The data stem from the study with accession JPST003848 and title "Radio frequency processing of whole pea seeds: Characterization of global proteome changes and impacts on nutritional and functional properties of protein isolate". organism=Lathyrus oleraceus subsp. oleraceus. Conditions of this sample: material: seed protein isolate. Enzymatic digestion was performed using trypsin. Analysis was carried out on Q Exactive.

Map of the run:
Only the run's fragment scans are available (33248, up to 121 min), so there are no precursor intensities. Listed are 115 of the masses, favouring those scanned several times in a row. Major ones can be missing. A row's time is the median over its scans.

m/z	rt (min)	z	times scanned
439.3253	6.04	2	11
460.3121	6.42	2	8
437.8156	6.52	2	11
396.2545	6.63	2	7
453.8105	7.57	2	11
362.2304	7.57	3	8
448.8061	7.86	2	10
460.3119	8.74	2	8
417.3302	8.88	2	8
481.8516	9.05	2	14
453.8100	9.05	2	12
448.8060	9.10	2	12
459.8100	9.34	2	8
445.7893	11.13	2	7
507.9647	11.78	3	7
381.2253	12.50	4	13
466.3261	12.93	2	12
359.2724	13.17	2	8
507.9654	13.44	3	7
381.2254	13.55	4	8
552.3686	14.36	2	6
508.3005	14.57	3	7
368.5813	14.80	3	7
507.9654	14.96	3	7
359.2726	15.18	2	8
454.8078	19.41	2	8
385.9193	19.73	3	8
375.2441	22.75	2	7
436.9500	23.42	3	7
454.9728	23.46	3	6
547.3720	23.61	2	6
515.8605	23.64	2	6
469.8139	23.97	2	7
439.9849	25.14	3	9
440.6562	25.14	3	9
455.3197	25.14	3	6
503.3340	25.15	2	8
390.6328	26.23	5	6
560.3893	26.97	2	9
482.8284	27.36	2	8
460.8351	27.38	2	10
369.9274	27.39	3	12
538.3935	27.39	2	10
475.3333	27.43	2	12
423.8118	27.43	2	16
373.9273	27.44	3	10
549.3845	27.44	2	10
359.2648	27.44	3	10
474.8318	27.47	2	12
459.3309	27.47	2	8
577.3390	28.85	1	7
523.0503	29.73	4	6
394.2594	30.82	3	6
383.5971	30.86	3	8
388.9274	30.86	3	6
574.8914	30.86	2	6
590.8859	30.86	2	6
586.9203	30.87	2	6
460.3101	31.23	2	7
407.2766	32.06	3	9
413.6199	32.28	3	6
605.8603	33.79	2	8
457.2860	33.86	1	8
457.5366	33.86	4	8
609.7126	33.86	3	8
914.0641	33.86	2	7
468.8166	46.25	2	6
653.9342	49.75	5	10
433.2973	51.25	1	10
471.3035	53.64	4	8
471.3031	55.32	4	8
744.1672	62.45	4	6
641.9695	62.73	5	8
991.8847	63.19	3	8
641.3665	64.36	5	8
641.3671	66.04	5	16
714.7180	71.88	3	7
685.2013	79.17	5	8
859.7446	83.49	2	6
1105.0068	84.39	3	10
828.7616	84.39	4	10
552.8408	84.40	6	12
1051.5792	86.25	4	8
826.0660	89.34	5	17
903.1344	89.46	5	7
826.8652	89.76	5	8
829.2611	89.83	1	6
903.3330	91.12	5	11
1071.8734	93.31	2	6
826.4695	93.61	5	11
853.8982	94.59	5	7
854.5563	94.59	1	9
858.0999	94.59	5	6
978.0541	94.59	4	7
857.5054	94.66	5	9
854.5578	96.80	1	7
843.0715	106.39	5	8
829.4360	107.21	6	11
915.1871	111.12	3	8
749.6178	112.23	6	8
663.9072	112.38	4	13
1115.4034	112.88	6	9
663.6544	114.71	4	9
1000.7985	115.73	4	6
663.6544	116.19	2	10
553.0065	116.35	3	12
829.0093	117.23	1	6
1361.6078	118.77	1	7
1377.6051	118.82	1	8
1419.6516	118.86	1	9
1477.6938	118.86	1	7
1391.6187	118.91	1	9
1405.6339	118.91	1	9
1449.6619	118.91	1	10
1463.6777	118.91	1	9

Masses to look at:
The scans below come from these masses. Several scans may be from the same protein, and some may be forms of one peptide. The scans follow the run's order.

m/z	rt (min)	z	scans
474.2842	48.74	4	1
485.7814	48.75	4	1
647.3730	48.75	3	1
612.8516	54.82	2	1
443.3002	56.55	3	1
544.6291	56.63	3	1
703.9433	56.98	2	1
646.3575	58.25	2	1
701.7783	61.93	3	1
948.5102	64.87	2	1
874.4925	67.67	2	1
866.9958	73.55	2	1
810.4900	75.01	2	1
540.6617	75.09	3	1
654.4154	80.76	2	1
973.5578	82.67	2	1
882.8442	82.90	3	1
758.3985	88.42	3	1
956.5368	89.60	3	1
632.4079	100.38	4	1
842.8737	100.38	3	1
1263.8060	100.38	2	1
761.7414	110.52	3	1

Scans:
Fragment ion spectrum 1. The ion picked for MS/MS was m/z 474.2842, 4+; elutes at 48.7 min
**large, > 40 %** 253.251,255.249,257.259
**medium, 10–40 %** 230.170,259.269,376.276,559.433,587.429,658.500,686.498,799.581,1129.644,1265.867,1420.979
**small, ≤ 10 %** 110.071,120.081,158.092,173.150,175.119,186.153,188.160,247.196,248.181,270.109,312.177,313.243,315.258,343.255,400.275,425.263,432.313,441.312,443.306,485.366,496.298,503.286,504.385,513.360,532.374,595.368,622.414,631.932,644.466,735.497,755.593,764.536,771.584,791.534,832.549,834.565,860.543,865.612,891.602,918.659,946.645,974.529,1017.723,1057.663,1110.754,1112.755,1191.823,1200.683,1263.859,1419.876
Fragment ions: 175.119 y1, 312.177 y2, 425.263 y3, 496.298 y4, 595.368 y5, 400.275 b2, 503.286 b3, 860.543 b4, 1129.644 b7, 1200.683 b8, 158.092 y1-NH3, 832.549 a4, 110.071 imm H, 230.170 whole tag
Hits:
1. [+229.1629]-GLCK[+229.1629]PGDAVVALHR - high
From: Pyruvate kinase (KIW84_011328, A0A9D4YNY4)

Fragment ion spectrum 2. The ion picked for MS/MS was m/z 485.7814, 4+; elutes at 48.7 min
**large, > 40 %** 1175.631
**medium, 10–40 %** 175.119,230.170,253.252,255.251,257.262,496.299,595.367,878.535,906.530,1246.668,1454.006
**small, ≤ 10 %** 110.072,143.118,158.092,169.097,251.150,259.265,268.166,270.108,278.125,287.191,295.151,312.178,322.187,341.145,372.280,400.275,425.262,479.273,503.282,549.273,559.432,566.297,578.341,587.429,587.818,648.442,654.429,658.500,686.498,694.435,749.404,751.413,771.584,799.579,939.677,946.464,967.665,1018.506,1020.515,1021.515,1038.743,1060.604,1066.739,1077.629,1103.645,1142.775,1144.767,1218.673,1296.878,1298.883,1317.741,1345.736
Compared with scan 1, the neutral mass is about 45.99 Da heavier. Recurring here: that scan's b2, y1, y2, y3, y4 and y5. Shifted by that mass: scan 1's b3 to 549.273, b4 to 906.530, b7 to 1175.631, b8 to 1246.668.
Fragment ions: 175.119 y1, 312.178 y2, 425.262 y3, 496.299 y4, 595.367 y5, 694.435 y6, 287.191 b1, 400.275 b2, 549.273 b3, 906.530 b4, 1060.604 b6, 1175.631 b7, 1246.668 b8, 1345.736 b9, 158.092 y1-NH3, 295.151 y2-NH3, 479.273 y4-NH3, 578.341 y5-NH3, 372.280 a2, 878.535 a4, 1218.673 a8, 1317.741 a9, 251.150 int LH, 270.108 int PGD, 322.187 int ALH, 341.145 int PGDA, 110.072 imm H, 230.170 whole tag
Hits:
1. [+229.1629]-GLC[+45.9877]K[+229.1629]PGDAVVALHR - high
From: Pyruvate kinase (KIW84_011328, A0A9D4YNY4)
Another precursor seems to contribute: (+229.16)-K(+229.16)VLPAVIVR/3 at m/z 485.01, with 654.429 y6, 686.498 b2, 799.579 b3, 967.665 b5, 1066.739 b6

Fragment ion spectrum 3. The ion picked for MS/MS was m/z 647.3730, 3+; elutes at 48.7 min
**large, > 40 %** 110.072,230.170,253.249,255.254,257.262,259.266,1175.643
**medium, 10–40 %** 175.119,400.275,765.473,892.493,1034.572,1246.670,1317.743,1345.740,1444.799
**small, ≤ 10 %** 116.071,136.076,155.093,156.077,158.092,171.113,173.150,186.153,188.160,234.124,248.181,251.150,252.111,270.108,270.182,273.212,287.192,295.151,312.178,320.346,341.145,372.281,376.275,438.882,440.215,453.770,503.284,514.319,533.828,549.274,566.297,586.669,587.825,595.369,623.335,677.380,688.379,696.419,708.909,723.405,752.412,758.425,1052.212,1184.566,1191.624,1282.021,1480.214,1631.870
Same neutral mass as scan 2, in a different charge state and at about the same time. The peaks in common include scan 2's b1, b2, b3, b8, b9, y1, y2 and y5.
Fragment ions: 175.119 y1, 312.178 y2, 595.369 y5, 765.473 y7, 1034.572 y10, 696.419 y11++, 287.192 b1, 400.275 b2, 549.274 b3, 453.770 b4++, 1246.670 b8, 1345.740 b9, 1444.799 b10, 758.425 b11++, 158.092 y1-NH3, 295.151 y2-NH3, 372.281 a2, 1317.743 a9, 171.113 int AV, 251.150 int LH, 270.108 int PGD, 270.182 int AVV, 341.145 int PGDA, 440.215 int PGDAV, 110.072 imm H, 230.170 whole tag
Hits:
1. [+229.1629]-GLC[+45.9877]K[+229.1629]PGDAVVALHR - high
From: Pyruvate kinase (KIW84_011328, A0A9D4YNY4)

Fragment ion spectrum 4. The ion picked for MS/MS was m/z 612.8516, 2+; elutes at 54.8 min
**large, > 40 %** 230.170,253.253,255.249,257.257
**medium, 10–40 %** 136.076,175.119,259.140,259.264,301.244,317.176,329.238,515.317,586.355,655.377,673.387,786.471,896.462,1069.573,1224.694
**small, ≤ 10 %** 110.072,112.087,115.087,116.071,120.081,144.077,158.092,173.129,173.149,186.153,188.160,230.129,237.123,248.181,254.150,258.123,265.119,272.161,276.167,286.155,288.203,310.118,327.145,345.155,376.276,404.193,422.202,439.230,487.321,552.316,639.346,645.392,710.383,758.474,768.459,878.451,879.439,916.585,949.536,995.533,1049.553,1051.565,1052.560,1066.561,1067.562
Fragment ions: 175.119 y1, 276.167 y2, 439.230 y3, 552.316 y4, 639.346 y5, 710.383 y6, 896.462 y7, 329.238 b1, 515.317 b2, 586.355 b3, 673.387 b4, 786.471 b5, 949.536 b6, 158.092 y1-NH3, 259.140 y2-NH3, 422.202 y3-NH3, 878.451 y7-H2O, 879.439 y7-NH3, 655.377 b4-H2O, 768.459 b5-H2O, 301.244 a1, 487.321 a2, 645.392 a4, 758.474 a5, 1224.694 parent, 254.150 int ASL-H2O, 272.161 int ASL, 327.145 int WAS-H2O, 345.155 int WAS, 112.087 imm R-NH3, 136.076 imm Y, 230.170 whole tag
Hits:
1. (+229.16)-VWASLYTR - very high
From: CBM20 domain-containing protein (KIW84_066600, A0A9D4WIK2)

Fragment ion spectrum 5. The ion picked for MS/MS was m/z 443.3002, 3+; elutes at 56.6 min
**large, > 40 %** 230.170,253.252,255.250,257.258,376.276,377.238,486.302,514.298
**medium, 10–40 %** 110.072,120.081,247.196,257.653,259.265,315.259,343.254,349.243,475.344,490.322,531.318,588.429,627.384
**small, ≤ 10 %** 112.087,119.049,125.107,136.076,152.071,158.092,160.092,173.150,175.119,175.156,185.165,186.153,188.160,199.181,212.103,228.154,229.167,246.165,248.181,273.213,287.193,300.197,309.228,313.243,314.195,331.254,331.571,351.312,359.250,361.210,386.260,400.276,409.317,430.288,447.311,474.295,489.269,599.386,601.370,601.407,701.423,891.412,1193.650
Fragment ions: 376.276 y1, 475.344 y2, 588.429 y3, 377.238 b1, 514.298 b2, 257.653 b2++, 627.384 b3, 314.195 b3++, 359.250 y1-NH3, 349.243 a1, 486.302 a2, 599.386 a3, 110.072 imm H, 120.081 imm F, 230.170 whole tag
Hits:
1. (+229.16)-FHLIIVK(+229.16) - very high
From: UDP-arabinopyranose mutase (KIW84_033450, A0A9D5B3S8)

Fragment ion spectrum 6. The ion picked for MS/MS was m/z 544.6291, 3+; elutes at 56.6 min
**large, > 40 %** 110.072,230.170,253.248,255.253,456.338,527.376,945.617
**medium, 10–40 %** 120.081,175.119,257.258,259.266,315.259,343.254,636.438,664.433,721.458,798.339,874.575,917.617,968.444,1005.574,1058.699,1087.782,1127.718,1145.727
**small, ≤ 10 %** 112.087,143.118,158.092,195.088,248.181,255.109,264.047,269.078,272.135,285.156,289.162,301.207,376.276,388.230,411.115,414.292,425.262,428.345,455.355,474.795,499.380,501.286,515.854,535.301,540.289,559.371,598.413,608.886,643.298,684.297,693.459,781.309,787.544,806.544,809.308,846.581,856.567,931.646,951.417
Fragment ions: 175.119 y1, 289.162 y2, 388.230 y3, 535.301 y4, 684.297 y5, 798.339 y6, 968.444 y8, 343.254 b1, 456.338 b2, 527.376 b3, 664.433 b4, 721.458 b5, 474.795 b7++, 158.092 y1-NH3, 272.135 y2-NH3, 781.309 y6-NH3, 951.417 y8-NH3, 540.289 b8-H2O++, 315.259 a1, 428.345 a2, 499.380 a3, 636.438 a4, 693.459 a5, 195.088 int HG, 264.047 int NC[+45.9877], 285.156 int GIN, 411.115 int NC[+45.9877]F, 110.072 imm H, 112.087 imm R-NH3, 120.081 imm F, 230.170 whole tag
Hits:
1. [+229.1629]-IIAHGINC[+45.9877]FVNR - high
From: CCT-beta (KIW84_034237, A0A9D4XY30)

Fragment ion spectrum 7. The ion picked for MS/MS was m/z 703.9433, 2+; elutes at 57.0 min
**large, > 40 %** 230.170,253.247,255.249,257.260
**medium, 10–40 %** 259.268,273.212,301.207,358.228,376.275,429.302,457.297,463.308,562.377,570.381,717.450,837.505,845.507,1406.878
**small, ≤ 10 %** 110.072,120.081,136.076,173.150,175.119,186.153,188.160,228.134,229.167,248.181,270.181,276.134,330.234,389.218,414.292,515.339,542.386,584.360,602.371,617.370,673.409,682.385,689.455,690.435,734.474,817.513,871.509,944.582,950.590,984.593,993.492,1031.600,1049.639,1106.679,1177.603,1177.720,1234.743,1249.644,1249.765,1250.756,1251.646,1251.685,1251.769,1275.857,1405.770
Fragment ions: 376.275 y1, 463.308 y2, 562.377 y3, 690.435 y4, 837.505 y5, 950.590 y6, 1106.679 y8, 301.207 b1, 358.228 b2, 457.297 b3, 570.381 b4, 717.450 b5, 845.507 b6, 944.582 b7, 1031.600 b8, 673.409 y4-NH3, 273.212 a1, 330.234 a2, 429.302 a3, 542.386 a4, 689.455 a5, 817.513 a6, 1406.878 parent, 270.181 int GVI, 389.218 int IFQ, 120.081 imm F, 230.170 whole tag
Hits:
1. (+229.16)-AGVIFQVSK(+229.16) - very high
From: CBM20 domain-containing protein (KIW84_066600, A0A9D4WIK2)

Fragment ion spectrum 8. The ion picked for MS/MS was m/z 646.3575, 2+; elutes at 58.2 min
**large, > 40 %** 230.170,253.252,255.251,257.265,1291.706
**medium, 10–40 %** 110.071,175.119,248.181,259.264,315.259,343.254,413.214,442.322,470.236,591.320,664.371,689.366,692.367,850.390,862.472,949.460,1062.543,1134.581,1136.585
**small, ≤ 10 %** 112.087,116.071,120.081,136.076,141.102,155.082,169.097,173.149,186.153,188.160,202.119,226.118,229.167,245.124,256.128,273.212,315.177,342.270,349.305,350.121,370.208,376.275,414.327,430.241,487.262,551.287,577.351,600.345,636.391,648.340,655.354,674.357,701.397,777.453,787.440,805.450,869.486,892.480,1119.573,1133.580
Fragment ions: 175.119 y1, 430.241 y4, 487.262 y5, 600.345 y6, 701.397 y7, 850.390 y8, 949.460 y9, 343.254 b1, 442.322 b2, 591.320 b3, 692.367 b4, 805.450 b5, 862.472 b6, 245.124 y2-NH3, 315.177 y3-H2O, 413.214 y4-NH3, 470.236 y5-NH3, 674.357 b4-H2O, 787.440 b5-H2O, 315.259 a1, 414.327 a2, 664.371 a4, 777.453 a5, 1291.706 parent, 226.118 int GPA, 256.128 int PAS, 350.121 int VC[+45.9877]T, 112.087 imm R-NH3, 230.170 whole tag
Hits:
1. [+229.1629]-IVC[+45.9877]TLGPASR - high
From: Pyruvate kinase (KIW84_011328, A0A9D4YNY4)

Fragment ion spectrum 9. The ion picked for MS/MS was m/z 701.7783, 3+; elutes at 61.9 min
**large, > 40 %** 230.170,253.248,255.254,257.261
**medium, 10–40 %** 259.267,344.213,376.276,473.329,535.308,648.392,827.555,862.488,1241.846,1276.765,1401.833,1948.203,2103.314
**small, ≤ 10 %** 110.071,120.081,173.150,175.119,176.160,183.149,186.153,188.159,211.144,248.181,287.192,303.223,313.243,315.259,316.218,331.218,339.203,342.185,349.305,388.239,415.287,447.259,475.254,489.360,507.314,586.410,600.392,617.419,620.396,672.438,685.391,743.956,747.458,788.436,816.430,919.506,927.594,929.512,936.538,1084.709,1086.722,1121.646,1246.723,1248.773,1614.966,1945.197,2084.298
Fragment ions: 376.276 y1, 489.360 y2, 617.419 y3, 827.555 y5, 1241.846 y7, 331.218 b1, 388.239 b2, 535.308 b3, 648.392 b4, 747.458 b5, 862.488 b6, 919.506 b7, 1276.765 b8, 743.956 b10++, 1614.966 b11, 600.392 y3-NH3, 303.223 a1, 507.314 a3, 620.396 a4, 1248.773 a8, 2103.314 parent, 339.203 int PIQ, 120.081 imm F, 230.170 whole tag
Hits:
1. (+229.16)-TGFLVDGK(+229.16)PIQLK(+229.16) - very high
From: Pyruvate kinase (KIW84_011328, A0A9D4YNY4)
Another precursor seems to contribute: (+229.16)-NMPLMLPK(+229.16)/2 at m/z 701.42, with 473.329 y2, 475.254 b2, 586.410 y3, 685.391 b4, 816.430 b5, 927.594 y6, 929.512 b6

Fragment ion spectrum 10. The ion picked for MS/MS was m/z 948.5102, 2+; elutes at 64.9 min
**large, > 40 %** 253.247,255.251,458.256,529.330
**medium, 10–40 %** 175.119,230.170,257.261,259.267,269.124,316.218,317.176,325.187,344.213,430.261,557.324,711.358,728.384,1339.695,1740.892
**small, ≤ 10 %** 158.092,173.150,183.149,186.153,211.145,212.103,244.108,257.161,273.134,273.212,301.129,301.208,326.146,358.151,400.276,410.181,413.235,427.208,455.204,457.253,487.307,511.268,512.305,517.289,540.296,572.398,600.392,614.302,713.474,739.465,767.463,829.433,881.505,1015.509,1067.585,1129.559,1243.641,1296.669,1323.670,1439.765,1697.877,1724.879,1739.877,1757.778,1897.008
Fragment ions: 175.119 y1, 517.289 y4, 728.384 y6, 829.433 y7, 1015.509 y8, 1129.559 y9, 1339.695 y11, 344.213 b1, 458.256 b2, 557.324 b3, 767.463 b5, 881.505 b6, 1067.585 b7, 158.092 y1-NH3, 257.161 y2-NH3, 614.302 y5-NH3, 711.358 y6-NH3, 540.296 b3-NH3, 316.218 a1, 430.261 a2, 529.330 a3, 739.465 a5, 183.149 int PL-CO, 211.145 int PL, 212.103 int PN, 244.108 int GW, 269.124 int PNG, 273.134 int NW-CO, 301.129 int NW, 325.187 int PLN, 358.151 int NGW, 455.204 int PNGW, 511.268 int PLNW, 230.170 whole tag
Hits:
1. (+229.16)-NNVPLNWTPNGWVR - very high
From: CBM20 domain-containing protein (KIW84_066600, A0A9D4WIK2)

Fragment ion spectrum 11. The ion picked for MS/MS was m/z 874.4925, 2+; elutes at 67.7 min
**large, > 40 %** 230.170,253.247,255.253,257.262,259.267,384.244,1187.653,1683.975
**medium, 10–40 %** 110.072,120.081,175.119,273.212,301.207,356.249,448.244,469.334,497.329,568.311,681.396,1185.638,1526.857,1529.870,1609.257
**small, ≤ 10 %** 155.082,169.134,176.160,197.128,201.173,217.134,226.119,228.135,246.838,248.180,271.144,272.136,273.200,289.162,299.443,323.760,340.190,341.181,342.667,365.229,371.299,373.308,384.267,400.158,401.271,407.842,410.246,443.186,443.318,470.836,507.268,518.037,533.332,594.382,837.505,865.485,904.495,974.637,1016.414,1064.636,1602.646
Fragment ions: 175.119 y1, 289.162 y2, 507.268 y4, 904.495 y8, 1187.653 y11, 301.207 b1, 448.244 b2, 272.136 y2-NH3, 384.244 b2-CH4SO, 497.329 b3-CH4SO, 594.382 b4-CH4SO, 837.505 b7-CH4SO, 1064.636 b9-CH4SO, 273.212 a1, 533.332 a3, 865.485 parent-H2O++, 341.181 int PVSG, 568.311 int PVSGIN, 120.081 imm F, 230.170 whole tag
Hits:
1. (+229.16)-AM(+15.99)LPVSGINIAFNR - moderate
From: UDP-arabinopyranose mutase (KIW84_033450, A0A9D5B3S8), if the peptide is right

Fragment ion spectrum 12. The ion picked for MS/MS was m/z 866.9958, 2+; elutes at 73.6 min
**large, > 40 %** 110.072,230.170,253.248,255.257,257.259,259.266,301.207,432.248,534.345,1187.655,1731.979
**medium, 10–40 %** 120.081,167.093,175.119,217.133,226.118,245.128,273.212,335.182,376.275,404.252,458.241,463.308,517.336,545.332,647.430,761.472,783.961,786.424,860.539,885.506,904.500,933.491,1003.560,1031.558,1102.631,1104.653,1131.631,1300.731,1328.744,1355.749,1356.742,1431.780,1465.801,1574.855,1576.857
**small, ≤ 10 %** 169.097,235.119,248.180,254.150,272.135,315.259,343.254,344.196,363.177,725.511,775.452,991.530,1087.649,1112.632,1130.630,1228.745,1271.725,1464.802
Fragment ions: 175.119 y1, 904.500 y8, 991.530 y9, 1187.655 y11, 1300.731 y12, 1431.780 y13, 301.207 b1, 432.248 b2, 545.332 b3, 885.506 b7, 1112.632 b9, 272.135 y2-NH3, 273.212 a1, 404.252 a2, 517.336 a3, 1731.979 parent, 120.081 imm F, 230.170 whole tag
Hits:
1. (+229.16)-AMLPVSGINIAFNR at M+1 - very high
From: UDP-arabinopyranose mutase (KIW84_033450, A0A9D5B3S8)

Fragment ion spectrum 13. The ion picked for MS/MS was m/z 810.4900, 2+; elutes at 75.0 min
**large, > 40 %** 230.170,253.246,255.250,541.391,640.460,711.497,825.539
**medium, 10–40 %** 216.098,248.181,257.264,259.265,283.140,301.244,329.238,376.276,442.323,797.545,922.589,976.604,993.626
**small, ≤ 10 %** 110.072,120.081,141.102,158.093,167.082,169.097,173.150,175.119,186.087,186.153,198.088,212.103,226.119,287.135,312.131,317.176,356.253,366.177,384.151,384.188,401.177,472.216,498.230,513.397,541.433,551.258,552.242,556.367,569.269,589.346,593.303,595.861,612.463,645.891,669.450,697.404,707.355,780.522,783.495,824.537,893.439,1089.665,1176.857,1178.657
Fragment ions: 376.276 y1, 1178.657 y7, 329.238 b1, 442.323 b2, 556.367 b3, 669.450 b4, 783.495 b5, 301.244 a1, 120.081 imm F, 230.170 whole tag
Hits:
1. (+229.16)-VLNINWFQK(+229.16) - high
From: Signal peptidase complex subunit 3 (KIW84_055731, A0A9D4WYY2)

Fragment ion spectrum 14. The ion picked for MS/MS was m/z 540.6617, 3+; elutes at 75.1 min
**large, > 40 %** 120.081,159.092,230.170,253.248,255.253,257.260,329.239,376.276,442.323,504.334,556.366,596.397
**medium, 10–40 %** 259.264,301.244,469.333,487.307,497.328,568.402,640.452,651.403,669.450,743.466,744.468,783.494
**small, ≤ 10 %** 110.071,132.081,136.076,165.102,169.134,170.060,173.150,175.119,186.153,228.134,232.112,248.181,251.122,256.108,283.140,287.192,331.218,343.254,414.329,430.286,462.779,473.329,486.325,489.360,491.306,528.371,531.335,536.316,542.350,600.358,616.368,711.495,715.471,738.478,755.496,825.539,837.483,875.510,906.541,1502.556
Same neutral mass as scan 13, at another charge and at about the same time. Recurring here: that scan's b1, b2, b3, b4, b5 and y1.
Fragment ions: 376.276 y1, 504.334 y2, 651.403 y3, 837.483 y4, 329.239 b1, 442.323 b2, 556.366 b3, 669.450 b4, 783.494 b5, 486.325 y2-H2O, 487.307 y2-NH3, 301.244 a1, 414.329 a2, 528.371 a3, 755.496 a5, 228.134 int LN, 120.081 imm F, 159.092 imm W, 230.170 whole tag
Hits:
1. (+229.16)-VLNINWFQK(+229.16) - very high
From: Signal peptidase complex subunit 3 (KIW84_055731, A0A9D4WYY2)

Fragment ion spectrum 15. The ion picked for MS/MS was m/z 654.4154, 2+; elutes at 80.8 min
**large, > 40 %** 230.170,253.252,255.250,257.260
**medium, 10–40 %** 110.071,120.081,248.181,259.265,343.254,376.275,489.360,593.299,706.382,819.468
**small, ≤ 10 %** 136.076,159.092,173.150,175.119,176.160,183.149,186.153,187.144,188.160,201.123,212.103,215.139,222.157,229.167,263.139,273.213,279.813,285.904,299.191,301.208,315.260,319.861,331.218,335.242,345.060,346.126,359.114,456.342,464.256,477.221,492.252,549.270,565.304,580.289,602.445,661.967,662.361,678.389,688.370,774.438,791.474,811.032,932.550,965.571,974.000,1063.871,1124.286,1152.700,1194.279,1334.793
Fragment ions: 376.275 y1, 489.360 y2, 602.445 y3, 965.571 y6, 343.254 b1, 492.252 b2, 593.299 b3, 706.382 b4, 819.468 b5, 932.550 b6, 688.370 b4-H2O, 315.260 a1, 464.256 a2, 565.304 a3, 678.389 a4, 791.474 a5, 477.221 int C[+45.9877]TLL, 230.170 whole tag
Hits:
1. [+229.1629]-LC[+45.9877]TLLLK[+229.1629] - high
From: CBM20 domain-containing protein (KIW84_066600, A0A9D4WIK2)

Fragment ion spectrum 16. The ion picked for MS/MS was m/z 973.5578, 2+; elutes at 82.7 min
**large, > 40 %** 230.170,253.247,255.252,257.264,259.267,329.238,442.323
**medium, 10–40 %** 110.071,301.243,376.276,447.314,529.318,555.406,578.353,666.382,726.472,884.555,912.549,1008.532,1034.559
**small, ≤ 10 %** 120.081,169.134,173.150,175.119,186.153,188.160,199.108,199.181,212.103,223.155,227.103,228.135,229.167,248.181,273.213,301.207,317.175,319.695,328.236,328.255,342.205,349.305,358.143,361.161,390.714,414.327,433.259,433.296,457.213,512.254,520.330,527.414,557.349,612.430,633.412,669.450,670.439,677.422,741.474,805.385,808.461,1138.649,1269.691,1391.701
Fragment ions: 376.276 y1, 447.314 y2, 578.353 y3, 677.422 y4, 808.461 y5, 1034.559 y7, 1391.701 y11, 329.238 b1, 442.323 b2, 555.406 b3, 612.430 b4, 669.450 b5, 726.472 b6, 912.549 b7, 1138.649 b9, 1269.691 b10, 301.243 a1, 414.327 a2, 527.414 a3, 884.555 a7, 228.135 int LGG, 358.143 int PEM, 457.213 int PEMV, 230.170 whole tag
Hits:
1. (+229.16)-VLLGGGWPEMVMAK(+229.16) - very high
From: CCT-beta (KIW84_034237, A0A9D4XY30)

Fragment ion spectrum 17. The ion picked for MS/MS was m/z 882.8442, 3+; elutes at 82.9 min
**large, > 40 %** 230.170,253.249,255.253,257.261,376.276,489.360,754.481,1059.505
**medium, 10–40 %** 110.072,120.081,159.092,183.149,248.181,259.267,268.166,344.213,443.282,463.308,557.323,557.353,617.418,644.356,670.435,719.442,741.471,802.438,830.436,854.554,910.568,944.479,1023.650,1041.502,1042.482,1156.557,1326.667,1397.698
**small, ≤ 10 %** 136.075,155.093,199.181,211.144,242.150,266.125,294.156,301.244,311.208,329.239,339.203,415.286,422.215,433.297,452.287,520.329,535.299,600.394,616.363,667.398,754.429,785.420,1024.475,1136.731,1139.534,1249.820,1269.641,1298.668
Fragment ions: 376.276 y1, 489.360 y2, 617.418 y3, 754.481 y4, 910.568 y6, 1023.650 y7, 1136.731 y8, 1249.820 y9, 344.213 b1, 443.282 b2, 557.323 b3, 644.356 b4, 830.436 b5, 944.479 b6, 1059.505 b7, 1156.557 b8, 1269.641 b9, 1326.667 b10, 1397.698 b11, 600.394 y3-NH3, 1041.502 b7-H2O, 1042.482 b7-NH3, 1139.534 b8-NH3, 415.286 a2, 616.363 a4, 802.438 a5, 1298.668 a10, 183.149 int PL-CO, 211.144 int PL, 242.150 int QL, 266.125 int HQ, 268.166 int PLG, 294.156 int GVH, 339.203 int PLGA, 422.215 int GVHQ, 452.287 int PLGAL, 110.072 imm H, 159.092 imm W, 230.170 whole tag
Hits:
1. (+229.16)-NVNSWNDPLGALIIGVHQLK(+229.16) - very high
From: CBM20 domain-containing protein (KIW84_066600, A0A9D4WIK2)

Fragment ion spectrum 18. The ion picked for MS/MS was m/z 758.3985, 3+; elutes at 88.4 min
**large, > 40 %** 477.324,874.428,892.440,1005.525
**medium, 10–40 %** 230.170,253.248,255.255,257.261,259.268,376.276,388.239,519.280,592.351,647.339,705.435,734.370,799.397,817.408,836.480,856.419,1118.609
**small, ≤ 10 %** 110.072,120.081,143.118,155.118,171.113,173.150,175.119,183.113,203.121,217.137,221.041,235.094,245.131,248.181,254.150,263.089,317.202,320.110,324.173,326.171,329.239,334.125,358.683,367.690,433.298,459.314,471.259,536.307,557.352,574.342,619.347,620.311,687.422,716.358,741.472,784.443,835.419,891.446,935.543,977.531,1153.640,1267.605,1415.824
Fragment ions: 376.276 y1, 477.324 y2, 592.351 y3, 705.435 y4, 836.480 y5, 935.543 y6, 317.202 b1, 388.239 b2, 519.280 b3, 647.339 b4, 734.370 b5, 835.419 b6, 892.440 b7, 1005.525 b8, 1118.609 b9, 1267.605 b10, 459.314 y2-H2O, 574.342 y3-H2O, 687.422 y4-H2O, 716.358 b5-H2O, 817.408 b6-H2O, 874.428 b7-H2O, 619.347 a4, 977.531 a8, 143.118 int GI-CO, 171.113 int GI, 217.137 int ML-CO, 221.041 int C[+45.9877]A, 235.094 int LC[+45.9877]-CO, 245.131 int ML, 263.089 int LC[+45.9877], 320.110 int C[+45.9877]AV, 334.125 int LC[+45.9877]A, 230.170 whole tag
Hits:
1. [+229.1629]-SAMQSTGILC[+45.9877]AVMLDTK[+229.1629] - high
From: Pyruvate kinase (KIW84_011328, A0A9D4YNY4)

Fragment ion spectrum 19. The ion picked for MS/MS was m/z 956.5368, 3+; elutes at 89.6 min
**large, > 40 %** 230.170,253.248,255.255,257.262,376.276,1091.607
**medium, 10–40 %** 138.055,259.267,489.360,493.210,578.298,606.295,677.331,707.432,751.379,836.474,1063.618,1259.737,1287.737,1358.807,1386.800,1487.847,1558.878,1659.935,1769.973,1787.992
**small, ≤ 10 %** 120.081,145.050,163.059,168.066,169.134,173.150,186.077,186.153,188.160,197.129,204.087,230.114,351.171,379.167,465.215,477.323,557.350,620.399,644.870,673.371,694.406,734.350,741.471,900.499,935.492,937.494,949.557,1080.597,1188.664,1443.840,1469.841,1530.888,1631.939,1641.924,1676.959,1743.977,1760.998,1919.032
Fragment ions: 376.276 y1, 489.360 y2, 620.399 y3, 707.432 y4, 836.474 y5, 949.557 y6, 1080.597 y7, 379.167 b1, 493.210 b2, 606.295 b3, 677.331 b4, 734.350 b5, 1091.607 b6, 1188.664 b7, 1287.737 b8, 1386.800 b9, 1487.847 b10, 1558.878 b11, 1659.935 b12, 1787.992 b13, 1919.032 b14, 1469.841 b10-H2O, 1641.924 b12-H2O, 1769.973 b13-H2O, 351.171 a1, 465.215 a2, 578.298 a3, 1063.618 a6, 1259.737 a8, 1358.807 a9, 1530.888 a11, 1631.939 a12, 230.170 whole tag
Hits:
1. [+229.1629]-C[+45.9877]NLAGK[+229.1629]PVVTATQMLESMIK[+229.1629] - high
From: Pyruvate kinase (KIW84_011328, A0A9D4YNY4)

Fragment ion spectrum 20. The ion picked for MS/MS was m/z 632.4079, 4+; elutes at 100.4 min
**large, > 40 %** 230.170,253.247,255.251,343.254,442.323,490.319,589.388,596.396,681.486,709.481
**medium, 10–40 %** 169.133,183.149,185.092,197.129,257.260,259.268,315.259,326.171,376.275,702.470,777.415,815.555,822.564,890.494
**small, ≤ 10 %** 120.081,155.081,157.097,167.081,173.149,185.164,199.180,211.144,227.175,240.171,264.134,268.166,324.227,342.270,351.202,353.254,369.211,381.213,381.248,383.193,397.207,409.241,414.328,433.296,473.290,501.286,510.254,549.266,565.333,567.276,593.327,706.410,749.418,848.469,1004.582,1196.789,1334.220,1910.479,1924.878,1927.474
Fragment ions: 376.275 y1, 490.319 y2, 589.388 y3, 702.470 y4, 815.555 y5, 343.254 b1, 442.323 b2, 596.396 b4, 709.481 b5, 822.564 b6, 473.290 y2-NH3, 315.259 a1, 414.328 a2, 681.486 a5, 155.081 int PG, 157.097 int PS-CO, 167.081 int PS-H2O, 169.133 int VP-CO, 183.149 int LP-CO, 185.092 int PS, 197.129 int VP, 199.180 int LL-CO, 211.144 int LP, 227.175 int LL, 268.166 int PGL, 324.227 int LLP, 326.171 int PVE, 381.213 int PSPV, 381.248 int PGLL, 383.193 int PVEG, 397.207 int EGPI, 510.254 int PSPVE, 565.333 int PGLLPS, 567.276 int PSPVEG, 593.327 int PVEGPI, 230.170 whole tag
Hits:
1. (+229.16)-IVPGLLPSPVEGPIILIVNK(+229.16) - very high
From: CBM20 domain-containing protein (KIW84_066600, A0A9D4WIK2)

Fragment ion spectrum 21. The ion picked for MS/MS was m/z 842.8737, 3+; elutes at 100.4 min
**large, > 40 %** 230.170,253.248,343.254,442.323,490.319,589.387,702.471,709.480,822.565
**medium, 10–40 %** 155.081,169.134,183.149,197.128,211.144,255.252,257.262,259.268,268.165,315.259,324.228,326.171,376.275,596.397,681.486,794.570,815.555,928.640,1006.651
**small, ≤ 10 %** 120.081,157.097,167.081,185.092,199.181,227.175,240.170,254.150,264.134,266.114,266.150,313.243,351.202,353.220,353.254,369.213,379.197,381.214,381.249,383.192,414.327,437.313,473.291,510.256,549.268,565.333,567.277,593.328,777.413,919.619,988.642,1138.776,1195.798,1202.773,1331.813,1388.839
Same neutral mass as scan 20, in a different charge state and at about the same time. The peaks in common include that scan's b4, b5, b6, y1, y2, y3, y4 and y5.
Fragment ions: 376.275 y1, 490.319 y2, 589.387 y3, 702.471 y4, 815.555 y5, 928.640 y6, 1138.776 y8, 1195.798 y9, 343.254 b1, 442.323 b2, 596.397 b4, 709.480 b5, 822.565 b6, 919.619 b7, 1006.651 b8, 1202.773 b10, 1331.813 b11, 1388.839 b12, 473.291 y2-NH3, 988.642 b8-H2O, 315.259 a1, 414.327 a2, 681.486 a5, 794.570 a6, 155.081 int PG, 157.097 int PS-CO, 167.081 int PS-H2O, 169.134 int VP-CO, 183.149 int LP-CO, 185.092 int PS, 197.128 int VP, 199.181 int LL-CO, 211.144 int LP, 227.175 int LL, 254.150 int VPG, 268.165 int PGL, 324.228 int LLP, 326.171 int PVE, 381.214 int PSPV, 381.249 int PGLL, 383.192 int PVEG, 437.313 int PIIL, 510.256 int PSPVE, 565.333 int PGLLPS, 567.277 int PSPVEG, 593.328 int PVEGPI, 230.170 whole tag
Hits:
1. (+229.16)-IVPGLLPSPVEGPIILIVNK(+229.16) - very high
From: CBM20 domain-containing protein (KIW84_066600, A0A9D4WIK2)

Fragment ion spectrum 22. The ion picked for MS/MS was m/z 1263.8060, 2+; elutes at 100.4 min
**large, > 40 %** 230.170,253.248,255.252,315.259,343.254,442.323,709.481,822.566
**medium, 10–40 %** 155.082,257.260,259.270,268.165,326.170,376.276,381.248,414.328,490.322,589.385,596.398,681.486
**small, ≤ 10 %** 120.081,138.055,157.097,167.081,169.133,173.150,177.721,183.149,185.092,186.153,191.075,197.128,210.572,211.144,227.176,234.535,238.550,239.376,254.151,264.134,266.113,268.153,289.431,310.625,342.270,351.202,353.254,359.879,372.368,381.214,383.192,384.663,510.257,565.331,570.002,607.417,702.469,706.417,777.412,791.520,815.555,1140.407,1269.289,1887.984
Same neutral mass as scan 21, in a different charge state and at about the same time. Recurring here: scan 21's b4, b5, b6, y1, y2, y3, y4 and y5.
Fragment ions: 376.276 y1, 490.322 y2, 589.385 y3, 702.469 y4, 815.555 y5, 343.254 b1, 442.323 b2, 596.398 b4, 709.481 b5, 822.566 b6, 315.259 a1, 414.328 a2, 681.486 a5, 155.082 int PG, 157.097 int PS-CO, 167.081 int PS-H2O, 169.133 int VP-CO, 183.149 int LP-CO, 185.092 int PS, 197.128 int VP, 211.144 int LP, 227.176 int LL, 254.151 int VPG, 268.165 int PGL, 326.170 int PVE, 381.214 int PSPV, 381.248 int PGLL, 383.192 int PVEG, 510.257 int PSPVE, 565.331 int PGLLPS, 230.170 whole tag
Hits:
1. (+229.16)-IVPGLLPSPVEGPIILIVNK(+229.16) - very high
From: CBM20 domain-containing protein (KIW84_066600, A0A9D4WIK2)

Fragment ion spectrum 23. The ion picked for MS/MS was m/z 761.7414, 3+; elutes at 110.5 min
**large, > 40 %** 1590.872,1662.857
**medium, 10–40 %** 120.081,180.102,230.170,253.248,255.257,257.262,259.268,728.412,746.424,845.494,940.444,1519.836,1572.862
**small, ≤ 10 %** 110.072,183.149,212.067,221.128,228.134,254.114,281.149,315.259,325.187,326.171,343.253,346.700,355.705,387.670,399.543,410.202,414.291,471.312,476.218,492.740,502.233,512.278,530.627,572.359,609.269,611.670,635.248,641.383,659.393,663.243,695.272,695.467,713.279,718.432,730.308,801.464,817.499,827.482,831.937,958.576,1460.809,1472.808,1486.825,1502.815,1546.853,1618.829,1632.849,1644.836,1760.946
Fragment ions: no ion series assigned
Hits: no peptide assigned

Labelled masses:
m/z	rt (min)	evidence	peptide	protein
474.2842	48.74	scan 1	[+229.1629]-GLCK[+229.1629]PGDAVVALHR	Pyruvate kinase (A0A9D4YNY4)
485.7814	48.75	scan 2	[+229.1629]-GLC[+45.9877]K[+229.1629]PGDAVVALHR	Pyruvate kinase (A0A9D4YNY4)
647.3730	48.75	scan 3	[+229.1629]-GLC[+45.9877]K[+229.1629]PGDAVVALHR	Pyruvate kinase (A0A9D4YNY4)
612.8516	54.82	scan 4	(+229.16)-VWASLYTR	CBM20 domain-containing protein (A0A9D4WIK2)
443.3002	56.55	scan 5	(+229.16)-FHLIIVK(+229.16)	UDP-arabinopyranose mutase (A0A9D5B3S8)
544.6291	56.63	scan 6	[+229.1629]-IIAHGINC[+45.9877]FVNR	CCT-beta (A0A9D4XY30)
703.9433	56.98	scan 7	(+229.16)-AGVIFQVSK(+229.16)	CBM20 domain-containing protein (A0A9D4WIK2)
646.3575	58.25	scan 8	[+229.1629]-IVC[+45.9877]TLGPASR	Pyruvate kinase (A0A9D4YNY4)
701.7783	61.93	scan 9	(+229.16)-TGFLVDGK(+229.16)PIQLK(+229.16)	Pyruvate kinase (A0A9D4YNY4)
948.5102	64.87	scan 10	(+229.16)-NNVPLNWTPNGWVR	CBM20 domain-containing protein (A0A9D4WIK2)
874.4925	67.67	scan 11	(+229.16)-AM(+15.99)LPVSGINIAFNR (uncertain)	UDP-arabinopyranose mutase (A0A9D5B3S8), if the peptide is right
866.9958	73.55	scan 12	(+229.16)-AMLPVSGINIAFNR at M+1	UDP-arabinopyranose mutase (A0A9D5B3S8)
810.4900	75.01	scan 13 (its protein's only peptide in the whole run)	(+229.16)-VLNINWFQK(+229.16)	Signal peptidase complex subunit 3 (A0A9D4WYY2) (rests on one peptide)
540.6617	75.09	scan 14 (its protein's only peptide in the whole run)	(+229.16)-VLNINWFQK(+229.16)	Signal peptidase complex subunit 3 (A0A9D4WYY2) (rests on one peptide)
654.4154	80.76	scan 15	[+229.1629]-LC[+45.9877]TLLLK[+229.1629]	CBM20 domain-containing protein (A0A9D4WIK2)
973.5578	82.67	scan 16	(+229.16)-VLLGGGWPEMVMAK(+229.16)	CCT-beta (A0A9D4XY30)
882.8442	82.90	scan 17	(+229.16)-NVNSWNDPLGALIIGVHQLK(+229.16)	CBM20 domain-containing protein (A0A9D4WIK2)
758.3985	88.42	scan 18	[+229.1629]-SAMQSTGILC[+45.9877]AVMLDTK[+229.1629]	Pyruvate kinase (A0A9D4YNY4)
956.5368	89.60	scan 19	[+229.1629]-C[+45.9877]NLAGK[+229.1629]PVVTATQMLESMIK[+229.1629]	Pyruvate kinase (A0A9D4YNY4)
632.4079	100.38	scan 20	(+229.16)-IVPGLLPSPVEGPIILIVNK(+229.16)	CBM20 domain-containing protein (A0A9D4WIK2)
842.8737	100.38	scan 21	(+229.16)-IVPGLLPSPVEGPIILIVNK(+229.16)	CBM20 domain-containing protein (A0A9D4WIK2)
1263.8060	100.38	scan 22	(+229.16)-IVPGLLPSPVEGPIILIVNK(+229.16)	CBM20 domain-containing protein (A0A9D4WIK2)
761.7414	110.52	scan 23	unlabelled	-

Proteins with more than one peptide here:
- Scans 1, 2, 3, 8, 9, 18 and 19: 5 peptides of Pyruvate kinase (KIW84_011328, A0A9D4YNY4). These scans cover residues 24-33, 70-86, 92-104, 287-306 and 484-497 of its 510 residues.
- Scans 4, 7, 10, 15, 17, 20, 21 and 22: 6 peptides of CBM20 domain-containing protein (KIW84_066600, A0A9D4WIK2). These scans cover residues 100-113, 553-572, 663-678, 707-726 and 1000-1007 of its 1172 residues.
- Scans 5 and 12: 2 peptides of UDP-arabinopyranose mutase (KIW84_033450, A0A9D5B3S8). These scans cover residues 36-42 and 200-213 of its 347 residues. Scan 11 may belong here too.
- Scans 6 and 16: 2 peptides of CCT-beta (KIW84_034237, A0A9D4XY30). These scans cover residues 277-288 and 401-414 of its 527 residues.